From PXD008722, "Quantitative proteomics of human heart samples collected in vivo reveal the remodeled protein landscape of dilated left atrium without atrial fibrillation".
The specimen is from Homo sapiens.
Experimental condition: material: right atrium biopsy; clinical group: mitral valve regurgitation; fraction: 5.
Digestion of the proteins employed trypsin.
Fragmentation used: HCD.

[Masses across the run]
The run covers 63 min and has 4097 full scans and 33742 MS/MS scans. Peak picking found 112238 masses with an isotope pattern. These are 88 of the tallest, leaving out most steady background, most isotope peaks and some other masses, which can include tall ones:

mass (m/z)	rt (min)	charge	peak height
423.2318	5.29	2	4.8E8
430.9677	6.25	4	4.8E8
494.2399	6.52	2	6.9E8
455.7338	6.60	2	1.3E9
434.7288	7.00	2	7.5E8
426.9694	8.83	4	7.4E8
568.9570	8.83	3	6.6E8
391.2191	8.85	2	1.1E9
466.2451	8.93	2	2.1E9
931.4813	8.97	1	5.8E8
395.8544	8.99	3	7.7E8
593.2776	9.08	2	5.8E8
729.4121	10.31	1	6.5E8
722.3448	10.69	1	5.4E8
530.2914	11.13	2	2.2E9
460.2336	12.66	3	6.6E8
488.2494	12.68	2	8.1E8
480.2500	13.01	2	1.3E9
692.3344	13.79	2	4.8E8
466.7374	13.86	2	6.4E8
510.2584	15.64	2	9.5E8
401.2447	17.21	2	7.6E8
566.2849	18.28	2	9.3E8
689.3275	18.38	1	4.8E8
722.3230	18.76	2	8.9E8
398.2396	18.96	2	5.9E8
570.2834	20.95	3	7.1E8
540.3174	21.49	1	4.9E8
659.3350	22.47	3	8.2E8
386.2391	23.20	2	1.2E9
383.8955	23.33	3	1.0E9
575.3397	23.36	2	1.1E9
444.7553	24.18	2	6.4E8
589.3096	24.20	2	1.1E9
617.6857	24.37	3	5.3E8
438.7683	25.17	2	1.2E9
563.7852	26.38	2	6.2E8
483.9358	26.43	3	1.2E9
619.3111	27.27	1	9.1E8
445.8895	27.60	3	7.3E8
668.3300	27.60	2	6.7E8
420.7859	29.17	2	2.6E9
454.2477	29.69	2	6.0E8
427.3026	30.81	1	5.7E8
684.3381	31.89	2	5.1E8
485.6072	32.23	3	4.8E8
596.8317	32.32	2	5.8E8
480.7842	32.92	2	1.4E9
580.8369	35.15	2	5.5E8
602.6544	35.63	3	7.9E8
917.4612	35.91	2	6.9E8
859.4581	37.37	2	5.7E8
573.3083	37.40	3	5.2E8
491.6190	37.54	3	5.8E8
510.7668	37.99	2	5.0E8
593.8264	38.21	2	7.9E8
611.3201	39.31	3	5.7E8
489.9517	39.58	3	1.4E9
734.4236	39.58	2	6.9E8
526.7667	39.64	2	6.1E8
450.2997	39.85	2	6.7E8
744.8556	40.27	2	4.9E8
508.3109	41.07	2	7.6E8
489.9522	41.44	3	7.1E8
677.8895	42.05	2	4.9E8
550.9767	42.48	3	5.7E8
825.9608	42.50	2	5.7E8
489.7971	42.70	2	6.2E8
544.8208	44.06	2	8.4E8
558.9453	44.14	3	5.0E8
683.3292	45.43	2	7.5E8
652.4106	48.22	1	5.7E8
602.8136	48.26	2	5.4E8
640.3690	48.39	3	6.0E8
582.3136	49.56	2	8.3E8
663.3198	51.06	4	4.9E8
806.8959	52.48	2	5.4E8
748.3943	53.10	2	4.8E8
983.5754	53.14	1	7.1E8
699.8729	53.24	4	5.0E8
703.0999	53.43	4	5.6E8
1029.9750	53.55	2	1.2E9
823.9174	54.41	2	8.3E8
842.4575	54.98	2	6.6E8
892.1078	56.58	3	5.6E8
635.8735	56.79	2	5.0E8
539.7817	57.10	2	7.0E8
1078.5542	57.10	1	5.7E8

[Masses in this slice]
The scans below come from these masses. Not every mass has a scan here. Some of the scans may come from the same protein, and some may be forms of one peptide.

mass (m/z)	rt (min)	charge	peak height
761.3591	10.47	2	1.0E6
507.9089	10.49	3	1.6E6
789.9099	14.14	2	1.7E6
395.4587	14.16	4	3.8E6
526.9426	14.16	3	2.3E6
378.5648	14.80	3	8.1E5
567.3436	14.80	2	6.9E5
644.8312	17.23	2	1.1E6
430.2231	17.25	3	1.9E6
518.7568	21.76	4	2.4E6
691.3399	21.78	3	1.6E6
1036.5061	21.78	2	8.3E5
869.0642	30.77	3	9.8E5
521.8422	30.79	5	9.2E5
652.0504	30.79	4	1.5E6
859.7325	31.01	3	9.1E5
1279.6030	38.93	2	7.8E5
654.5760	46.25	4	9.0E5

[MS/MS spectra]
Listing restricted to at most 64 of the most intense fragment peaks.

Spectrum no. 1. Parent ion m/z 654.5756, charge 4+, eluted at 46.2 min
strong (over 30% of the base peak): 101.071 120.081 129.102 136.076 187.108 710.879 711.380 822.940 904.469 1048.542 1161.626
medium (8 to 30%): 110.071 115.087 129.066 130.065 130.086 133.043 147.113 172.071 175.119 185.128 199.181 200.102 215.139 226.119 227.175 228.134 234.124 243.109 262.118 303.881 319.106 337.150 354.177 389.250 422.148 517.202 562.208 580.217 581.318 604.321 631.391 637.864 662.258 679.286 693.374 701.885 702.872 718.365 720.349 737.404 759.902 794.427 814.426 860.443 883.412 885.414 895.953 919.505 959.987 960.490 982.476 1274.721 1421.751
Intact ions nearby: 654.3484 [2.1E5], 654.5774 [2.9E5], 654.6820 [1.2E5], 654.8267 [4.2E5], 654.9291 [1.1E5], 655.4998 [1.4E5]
Candidate sequences:
#1 NFC(+57.02)SAVQYGNAQIIEC(+57.02)LKENKK with an M+1 precursor | near certain, 99%
Peaks accounted for: 147.11: y1+; 389.25: y3+; 919.51: y7+; 1048.54: y8+; 1161.63: y9+; 581.32: y9++; 1274.72: y10+; 637.86: y10++; 701.89: y11++; 737.40: y12++; 794.43: y13++; 822.94: y14++; 904.47: y15++; 262.12: b2+; 422.15: b3+; 580.22: b5+; 679.29: b6+; 129.10: y1-H2O+; 130.09: y1-NH3+; 693.37: y11-NH3++; 814.43: y14-NH3++; 895.95: y15-NH3++; 959.99: y16-NH3++; 562.21: b5-H2O+; 662.26: b6-NH3+; 234.12: a2+; 172.07: int(GN); 199.18: int(II-CO); 200.10: int(AQ); 227.18: int(II); 228.13: int(VQ); 243.11: int(GNA); 319.11: int(C(+57.02)SA); 101.07: Q immonium; 120.08: F immonium; 133.04: C(cam) immonium; 136.08: Y immonium; 960.49: y16-NH3++ iso1

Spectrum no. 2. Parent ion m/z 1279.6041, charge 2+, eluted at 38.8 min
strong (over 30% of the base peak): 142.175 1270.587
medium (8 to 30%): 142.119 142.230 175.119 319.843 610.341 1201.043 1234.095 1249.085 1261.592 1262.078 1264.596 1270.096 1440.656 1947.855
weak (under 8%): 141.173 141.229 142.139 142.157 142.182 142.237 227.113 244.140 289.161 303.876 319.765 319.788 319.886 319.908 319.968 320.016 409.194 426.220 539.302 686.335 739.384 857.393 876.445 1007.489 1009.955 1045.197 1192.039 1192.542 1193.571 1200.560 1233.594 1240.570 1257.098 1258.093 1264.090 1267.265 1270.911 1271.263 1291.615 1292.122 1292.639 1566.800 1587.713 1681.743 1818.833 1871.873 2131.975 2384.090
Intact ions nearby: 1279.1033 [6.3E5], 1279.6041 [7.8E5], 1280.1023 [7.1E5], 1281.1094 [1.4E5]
Candidate sequences:
#1 SRWQQGNIFSC(+57.02)SVMHEALHNR with an M+1 precursor | near certain, 99%
Peaks accounted for: 175.12: y1+; 289.16: y2+; 426.22: y3+; 539.30: y4+; 610.34: y5+; 739.38: y6+; 876.45: y7+; 1007.49: y8+; 1193.57: y10+; 1440.66: y12+; 1587.71: y13+; 1871.87: y16+; 244.14: b2+; 686.34: b5+; 857.39: b7+; 1681.74: b14+; 1818.83: b15+; 1947.86: b16+; 1009.96: b17++; 2131.98: b18+; 1192.04: b20++; 409.19: y3-NH3+; 227.11: b2-NH3+; 1270.10: prec-H2O++; 1270.59: prec-NH3++; 1192.54: b20++ iso1

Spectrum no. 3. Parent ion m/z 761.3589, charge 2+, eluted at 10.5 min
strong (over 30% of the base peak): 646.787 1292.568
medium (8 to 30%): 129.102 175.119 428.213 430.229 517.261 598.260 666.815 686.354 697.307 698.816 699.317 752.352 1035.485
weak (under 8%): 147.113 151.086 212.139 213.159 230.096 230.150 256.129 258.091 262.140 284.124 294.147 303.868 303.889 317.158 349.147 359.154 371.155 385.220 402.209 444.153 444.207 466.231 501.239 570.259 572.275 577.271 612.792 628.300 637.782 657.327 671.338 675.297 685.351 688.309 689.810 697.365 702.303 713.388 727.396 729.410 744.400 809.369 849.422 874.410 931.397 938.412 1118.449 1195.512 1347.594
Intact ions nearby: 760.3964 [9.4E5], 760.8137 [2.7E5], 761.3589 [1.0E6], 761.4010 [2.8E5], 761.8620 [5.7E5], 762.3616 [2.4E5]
Candidate sequences:
#1 KTPC(+57.02)GEGSKTWDR | near certain, 99%
Peaks accounted for: 175.12: y1+; 577.27: y4+; 849.42: y7+; 1035.49: y9+; 1195.51: y10+; 598.26: y10++; 1292.57: y11+; 646.79: y11++; 697.31: y12++; 230.15: b2+; 1347.59: b12+; 637.78: y11-H2O++; 688.31: y12-H2O++; 212.14: b2-H2O+; 752.35: prec-H2O++; 230.10: int(PC(+57.02)-CO); 258.09: int(PC(+57.02)); 444.15: int(PC(+57.02)GE)

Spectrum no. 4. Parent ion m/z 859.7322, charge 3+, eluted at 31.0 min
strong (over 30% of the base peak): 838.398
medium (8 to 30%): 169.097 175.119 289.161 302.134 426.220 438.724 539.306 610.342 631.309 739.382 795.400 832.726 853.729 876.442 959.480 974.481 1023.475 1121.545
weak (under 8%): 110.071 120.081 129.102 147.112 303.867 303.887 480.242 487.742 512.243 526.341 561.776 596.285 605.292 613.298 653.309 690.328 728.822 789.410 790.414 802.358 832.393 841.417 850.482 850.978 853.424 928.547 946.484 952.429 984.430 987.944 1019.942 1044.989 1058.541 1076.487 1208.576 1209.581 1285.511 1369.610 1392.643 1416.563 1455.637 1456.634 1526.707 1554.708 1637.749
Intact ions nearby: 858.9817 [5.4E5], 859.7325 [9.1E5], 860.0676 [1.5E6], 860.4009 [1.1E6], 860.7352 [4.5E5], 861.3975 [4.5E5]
Candidate sequences:
#1 SRW(+3.99)QQGNIFSC(+57.02)SVM(+15.99)HEALHNR | likely, 80%
#2 none of these | long shot, 20%
Peaks accounted for: 175.12: y1+; 289.16: y2+; 426.22: y3+; 539.31: y4+; 610.34: y5+; 739.38: y6+; 876.44: y7+; 438.72: y7++; 1023.48: y8+; 512.24: y8++; 561.78: y9++; 1209.58: y10+; 605.29: y10++; 1369.61: y11+; 1456.63: y12+; 728.82: y12++; 802.36: y13++; 690.33: b5+; 974.48: b8+; 487.74: b8++; 1121.55: b9+; 1208.58: b10+; 1455.64: b12+; 1554.71: b13+; 984.43: b16++; 1019.94: b17++; 1076.49: b18++; 959.48: y8-CH4SO+; 480.24: y8-CH4SO++; 1058.54: y9-CH4SO+; 1392.64: y12-CH4SO+; 596.29: b10-NH3++; 1637.75: b14-CH4SO+; 946.48: a8+; 1526.71: a13+; 838.40: prec-CH4SO+++; 853.73: prec-H2O+++; 110.07: H immonium; 120.08: F immonium

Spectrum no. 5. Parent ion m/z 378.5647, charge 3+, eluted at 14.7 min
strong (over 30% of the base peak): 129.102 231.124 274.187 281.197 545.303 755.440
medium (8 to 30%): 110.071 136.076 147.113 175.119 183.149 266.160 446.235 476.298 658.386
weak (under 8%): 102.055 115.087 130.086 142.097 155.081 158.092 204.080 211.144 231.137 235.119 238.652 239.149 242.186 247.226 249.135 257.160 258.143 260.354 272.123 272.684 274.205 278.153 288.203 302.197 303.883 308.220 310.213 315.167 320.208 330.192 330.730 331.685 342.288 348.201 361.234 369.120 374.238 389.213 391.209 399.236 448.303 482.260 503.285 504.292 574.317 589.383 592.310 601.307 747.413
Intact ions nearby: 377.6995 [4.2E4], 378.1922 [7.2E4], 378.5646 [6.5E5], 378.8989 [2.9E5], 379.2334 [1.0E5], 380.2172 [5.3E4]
Candidate sequences:
#1 IKHPIVGDVR | near certain, 99%
Peaks accounted for: 175.12: y1+; 274.19: y2+; 389.21: y3+; 446.24: y4+; 545.30: y5+; 658.39: y6+; 755.44: y7+; 242.19: b2+; 476.30: b4+; 238.65: b4++; 589.38: b5+; 158.09: y1-NH3+; 257.16: y2-NH3+; 361.23: b3-H2O+; 448.30: a4+; 183.15: int(PI-CO); 211.14: int(PI); 235.12: int(HP); 266.16: int(KH); 272.12: int(VGD); 310.21: int(PIV); 348.20: int(HPI); 482.26: int(PIVGD); 110.07: H immonium

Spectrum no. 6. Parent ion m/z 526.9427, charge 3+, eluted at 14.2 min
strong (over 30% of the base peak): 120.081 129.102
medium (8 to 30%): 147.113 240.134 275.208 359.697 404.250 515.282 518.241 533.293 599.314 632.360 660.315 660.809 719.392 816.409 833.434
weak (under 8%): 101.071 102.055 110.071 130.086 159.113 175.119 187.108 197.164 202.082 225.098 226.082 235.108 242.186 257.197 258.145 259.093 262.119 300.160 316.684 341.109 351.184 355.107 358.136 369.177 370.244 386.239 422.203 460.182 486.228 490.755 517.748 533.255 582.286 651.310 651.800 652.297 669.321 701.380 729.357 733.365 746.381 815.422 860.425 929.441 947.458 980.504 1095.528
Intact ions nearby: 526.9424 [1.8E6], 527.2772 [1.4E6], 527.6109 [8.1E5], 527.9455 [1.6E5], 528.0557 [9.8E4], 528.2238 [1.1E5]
Candidate sequences:
#1 LKQNDFNSVEEKK | near certain, 99%
Peaks accounted for: 147.11: y1+; 275.21: y2+; 404.25: y3+; 533.29: y4+; 632.36: y5+; 316.68: y5++; 719.39: y6+; 833.43: y7+; 980.50: y8+; 490.76: y8++; 1095.53: y9+; 669.32: y11++; 733.37: y12++; 242.19: b2+; 370.24: b3+; 599.31: b5+; 300.16: b5++; 746.38: b6+; 860.43: b7+; 947.46: b8+; 129.10: y1-H2O+; 130.09: y1-NH3+; 257.20: y2-H2O+; 386.24: y3-H2O+; 515.28: y4-H2O+; 258.15: y4-H2O++; 701.38: y6-H2O+; 815.42: y7-H2O+; 816.41: y7-NH3+; 660.32: y11-H2O++; 660.81: y11-NH3++; 582.29: b5-NH3+; 729.36: b6-NH3+; 422.20: b7-NH3++; 929.44: b8-H2O+; 159.11: int(SV-CO); 187.11: int(SV); 202.08: int(NS); 259.09: int(EE); 262.12: int(FN); 358.14: int(QND); 486.23: int(KQND); 101.07: Q immonium; 102.06: E immonium; 120.08: F immonium

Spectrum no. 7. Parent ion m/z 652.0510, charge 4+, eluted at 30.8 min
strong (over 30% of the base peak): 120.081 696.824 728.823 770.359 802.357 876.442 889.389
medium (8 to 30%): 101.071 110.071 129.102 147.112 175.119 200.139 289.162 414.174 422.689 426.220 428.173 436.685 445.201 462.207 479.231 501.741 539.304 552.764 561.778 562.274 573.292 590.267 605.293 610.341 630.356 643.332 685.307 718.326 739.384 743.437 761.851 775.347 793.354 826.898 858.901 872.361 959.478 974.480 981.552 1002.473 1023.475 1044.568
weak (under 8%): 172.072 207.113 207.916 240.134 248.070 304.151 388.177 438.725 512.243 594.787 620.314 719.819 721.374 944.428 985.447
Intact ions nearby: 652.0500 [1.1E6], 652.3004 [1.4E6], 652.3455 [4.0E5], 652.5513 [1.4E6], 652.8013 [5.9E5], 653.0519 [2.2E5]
Candidate sequences:
#1 SRW(+31.99)QQGNIFSC(+57.02)SVM(+15.99)HEALHNR | very likely, 85%
#2 none of these | long shot, 15%
Peaks accounted for: 175.12: y1+; 289.16: y2+; 426.22: y3+; 539.30: y4+; 610.34: y5+; 739.38: y6+; 876.44: y7+; 438.73: y7++; 1023.48: y8+; 512.24: y8++; 561.78: y9++; 605.29: y10++; 685.31: y11++; 728.82: y12++; 802.36: y13++; 858.90: y14++; 944.43: y16++; 462.21: b3+; 590.27: b4+; 718.33: b5+; 775.35: b6+; 388.18: b6++; 889.39: b7+; 445.20: b7++; 1002.47: b8+; 501.74: b8++; 721.37: y6-H2O+; 959.48: y8-CH4SO+; 573.29: y10-CH4SO++; 696.82: y12-CH4SO++; 719.82: y12-H2O++; 770.36: y13-CH4SO++; 793.35: y13-H2O++; 826.90: y14-CH4SO++; 872.36: b7-NH3+; 436.69: b7-NH3++; 985.45: b8-NH3+; 562.27: a4+; 974.48: a8+; 172.07: int(GN); 248.07: int(SC(+57.02)); 101.07: Q immonium; 110.07: H immonium; 120.08: F immonium

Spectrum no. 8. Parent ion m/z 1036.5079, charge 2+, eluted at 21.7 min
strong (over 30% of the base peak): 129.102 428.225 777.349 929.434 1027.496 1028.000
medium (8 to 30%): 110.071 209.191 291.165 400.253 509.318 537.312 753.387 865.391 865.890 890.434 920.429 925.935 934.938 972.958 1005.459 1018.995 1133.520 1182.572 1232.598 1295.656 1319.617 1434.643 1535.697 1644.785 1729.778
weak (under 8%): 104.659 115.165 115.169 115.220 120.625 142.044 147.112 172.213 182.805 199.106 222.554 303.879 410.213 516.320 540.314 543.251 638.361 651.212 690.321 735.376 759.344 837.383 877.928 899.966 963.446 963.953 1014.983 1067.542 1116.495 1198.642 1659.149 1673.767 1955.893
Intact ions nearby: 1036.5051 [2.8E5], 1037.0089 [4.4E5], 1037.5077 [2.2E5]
Candidate sequences:
#1 TLKGHTDSVQDISFDHSGK | near certain, 99%
Peaks accounted for: 147.11: y1+; 291.17: y3+; 428.23: y4+; 543.25: y5+; 690.32: y6+; 777.35: y7+; 890.43: y8+; 1005.46: y9+; 1133.52: y10+; 1232.60: y11+; 1319.62: y12+; 1434.64: y13+; 1535.70: y14+; 1729.78: y16+; 865.39: y16++; 929.43: y17++; 400.25: b4+; 537.31: b5+; 638.36: b6+; 753.39: b7+; 1067.54: b10+; 1182.57: b11+; 1295.66: b12+; 1644.79: b15+; 934.94: b17++; 963.45: b18++; 129.10: y1-H2O+; 410.21: y4-H2O+; 759.34: y7-H2O+; 1116.50: y10-NH3+; 920.43: y17-H2O++; 735.38: b7-H2O+; 925.94: b17-H2O++; 509.32: a5+; 1027.50: prec-H2O++; 1028.00: prec-NH3++; 110.07: H immonium; 865.89: y16++ iso1; 963.95: b18++ iso1

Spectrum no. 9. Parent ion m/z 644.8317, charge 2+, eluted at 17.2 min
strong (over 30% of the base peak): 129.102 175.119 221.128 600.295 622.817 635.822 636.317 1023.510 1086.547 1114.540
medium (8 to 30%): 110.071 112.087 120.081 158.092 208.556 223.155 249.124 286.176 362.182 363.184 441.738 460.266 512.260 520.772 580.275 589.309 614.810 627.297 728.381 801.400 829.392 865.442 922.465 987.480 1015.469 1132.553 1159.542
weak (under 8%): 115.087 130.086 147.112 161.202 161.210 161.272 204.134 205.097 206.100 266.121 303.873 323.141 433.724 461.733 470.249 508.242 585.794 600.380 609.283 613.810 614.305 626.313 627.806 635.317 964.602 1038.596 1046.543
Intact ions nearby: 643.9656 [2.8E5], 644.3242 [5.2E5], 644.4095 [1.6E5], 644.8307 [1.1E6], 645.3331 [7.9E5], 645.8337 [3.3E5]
Candidate sequences:
#1 TFTGHREWVR | near certain, 99%
Peaks accounted for: 175.12: y1+; 460.27: y3+; 589.31: y4+; 441.74: y6++; 470.25: y7++; 520.77: y8++; 249.12: b2+; 829.39: b7+; 1015.47: b8+; 508.24: b8++; 1114.54: b9+; 158.09: y1-NH3+; 728.38: y5-NH3+; 865.44: y6-NH3+; 922.47: y7-NH3+; 461.73: y7-NH3++; 1023.51: y8-NH3+; 512.26: y8-NH3++; 585.79: y9-NH3++; 221.13: a2+; 801.40: a7+; 987.48: a8+; 1086.55: a9+; 635.82: prec-H2O++; 636.32: prec-NH3++; 110.07: H immonium; 112.09: R-NH3 immonium; 120.08: F immonium

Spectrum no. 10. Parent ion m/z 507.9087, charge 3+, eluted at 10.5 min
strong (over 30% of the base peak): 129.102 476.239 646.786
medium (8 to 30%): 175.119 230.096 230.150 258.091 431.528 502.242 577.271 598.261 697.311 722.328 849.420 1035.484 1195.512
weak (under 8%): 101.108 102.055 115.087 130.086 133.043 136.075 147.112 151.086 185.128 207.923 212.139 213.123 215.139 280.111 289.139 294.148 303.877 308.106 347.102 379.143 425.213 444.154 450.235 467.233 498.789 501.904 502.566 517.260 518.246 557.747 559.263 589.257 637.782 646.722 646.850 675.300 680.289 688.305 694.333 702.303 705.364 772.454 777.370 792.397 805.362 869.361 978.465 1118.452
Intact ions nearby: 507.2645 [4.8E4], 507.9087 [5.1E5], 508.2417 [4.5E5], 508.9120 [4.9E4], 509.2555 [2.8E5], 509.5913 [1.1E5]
Same neutral mass as scan 3, in a different charge state and at about the same time. The peaks in common include scan 3's y1+, y4+, y7+, y9+, y10+, y10++, y11++ and y12++.
Candidate sequences:
#1 KTPC(+57.02)GEGSKTWDR | near certain, 99%
Peaks accounted for: 175.12: y1+; 577.27: y4+; 289.14: y4++; 705.36: y5+; 792.40: y6+; 849.42: y7+; 425.21: y7++; 978.47: y8+; 1035.48: y9+; 518.25: y9++; 1195.51: y10+; 598.26: y10++; 646.79: y11++; 431.53: y11+++; 697.31: y12++; 230.15: b2+; 559.26: y4-H2O+; 589.26: y10-H2O++; 637.78: y11-H2O++; 688.31: y12-H2O++; 212.14: b2-H2O+; 213.12: b2-NH3+; 101.11: a1+; 501.90: prec-H2O+++; 230.10: int(PC(+57.02)-CO); 258.09: int(PC(+57.02)); 347.10: int(C(+57.02)GE); 444.15: int(PC(+57.02)GE); 102.06: E immonium; 133.04: C(cam) immonium

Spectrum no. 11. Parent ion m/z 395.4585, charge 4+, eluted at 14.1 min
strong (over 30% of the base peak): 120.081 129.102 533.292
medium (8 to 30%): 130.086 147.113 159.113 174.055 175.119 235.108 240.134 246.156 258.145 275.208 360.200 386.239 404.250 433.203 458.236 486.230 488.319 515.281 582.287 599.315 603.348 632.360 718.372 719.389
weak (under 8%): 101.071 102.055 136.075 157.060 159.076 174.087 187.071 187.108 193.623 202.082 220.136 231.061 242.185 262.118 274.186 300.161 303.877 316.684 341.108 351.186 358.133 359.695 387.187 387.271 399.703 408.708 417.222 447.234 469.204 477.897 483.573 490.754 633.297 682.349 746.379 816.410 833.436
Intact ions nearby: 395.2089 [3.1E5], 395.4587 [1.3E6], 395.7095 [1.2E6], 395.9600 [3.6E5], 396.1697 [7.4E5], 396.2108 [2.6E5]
The same neutral mass as scan 6, in a different charge state and at about the same time. The peaks in common include that scan's y2+, y3+, y4+, y5+, y5++, y6+, y7+ and y8++.
Candidate sequences:
#1 LKQNDFNSVEEKK | near certain, 99%
Peaks accounted for: 147.11: y1+; 275.21: y2+; 404.25: y3+; 533.29: y4+; 632.36: y5+; 316.68: y5++; 719.39: y6+; 360.20: y6++; 833.44: y7+; 417.22: y7++; 490.75: y8++; 242.19: b2+; 599.32: b5+; 300.16: b5++; 746.38: b6+; 129.10: y1-H2O+; 130.09: y1-NH3+; 386.24: y3-H2O+; 193.62: y3-H2O++; 515.28: y4-H2O+; 258.15: y4-H2O++; 816.41: y7-NH3+; 408.71: y7-NH3++; 582.29: b5-NH3+; 159.11: int(SV-CO); 174.09: int(NS-CO); 187.11: int(SV); 202.08: int(NS); 262.12: int(FN); 358.13: int(QND); 387.19: int(EEK); 486.23: int(KQND); 101.07: Q immonium; 102.06: E immonium; 120.08: F immonium

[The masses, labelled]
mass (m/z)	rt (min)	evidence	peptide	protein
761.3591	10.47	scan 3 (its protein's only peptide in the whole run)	KTPC(+57.02)GEGSKTWDR	RPS20 (rests on one peptide)
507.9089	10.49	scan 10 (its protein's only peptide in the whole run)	KTPC(+57.02)GEGSKTWDR	RPS20 (rests on one peptide)
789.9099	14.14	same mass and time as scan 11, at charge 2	LKQNDFNSVEEKK	C7
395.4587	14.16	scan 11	LKQNDFNSVEEKK	C7
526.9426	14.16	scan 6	LKQNDFNSVEEKK	C7
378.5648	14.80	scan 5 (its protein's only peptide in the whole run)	IKHPIVGDVR	PHYKPL (rests on one peptide)
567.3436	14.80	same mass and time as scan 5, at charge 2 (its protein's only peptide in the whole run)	IKHPIVGDVR	PHYKPL (rests on one peptide)
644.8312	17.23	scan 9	TFTGHREWVR	PAFAH1B1
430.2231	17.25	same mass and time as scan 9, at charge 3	TFTGHREWVR	PAFAH1B1
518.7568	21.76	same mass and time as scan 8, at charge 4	TLKGHTDSVQDISFDHSGK	PAFAH1B1
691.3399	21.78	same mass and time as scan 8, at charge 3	TLKGHTDSVQDISFDHSGK	PAFAH1B1
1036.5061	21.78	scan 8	TLKGHTDSVQDISFDHSGK	PAFAH1B1
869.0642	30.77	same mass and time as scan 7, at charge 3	SRW(+31.99)QQGNIFSC(+57.02)SVM(+15.99)HEALHNR	IGHG3
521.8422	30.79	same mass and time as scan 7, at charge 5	SRW(+31.99)QQGNIFSC(+57.02)SVM(+15.99)HEALHNR	IGHG3
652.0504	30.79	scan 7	SRW(+31.99)QQGNIFSC(+57.02)SVM(+15.99)HEALHNR	IGHG3
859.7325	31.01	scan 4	SRW(+3.99)QQGNIFSC(+57.02)SVM(+15.99)HEALHNR (uncertain)	IGHG3, if the peptide is right
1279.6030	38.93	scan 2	SRWQQGNIFSC(+57.02)SVMHEALHNR with an M+1 precursor	IGHG3
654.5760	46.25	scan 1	NFC(+57.02)SAVQYGNAQIIEC(+57.02)LKENKK with an M+1 precursor	GLG1

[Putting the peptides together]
- Scans 8 and 9: 2 peptides of Platelet-activating factor acetylhydrolase IB subunit beta (PAFAH1B1, P43034). These scans cover residues 145-163 and 229-238 of its 410 residues.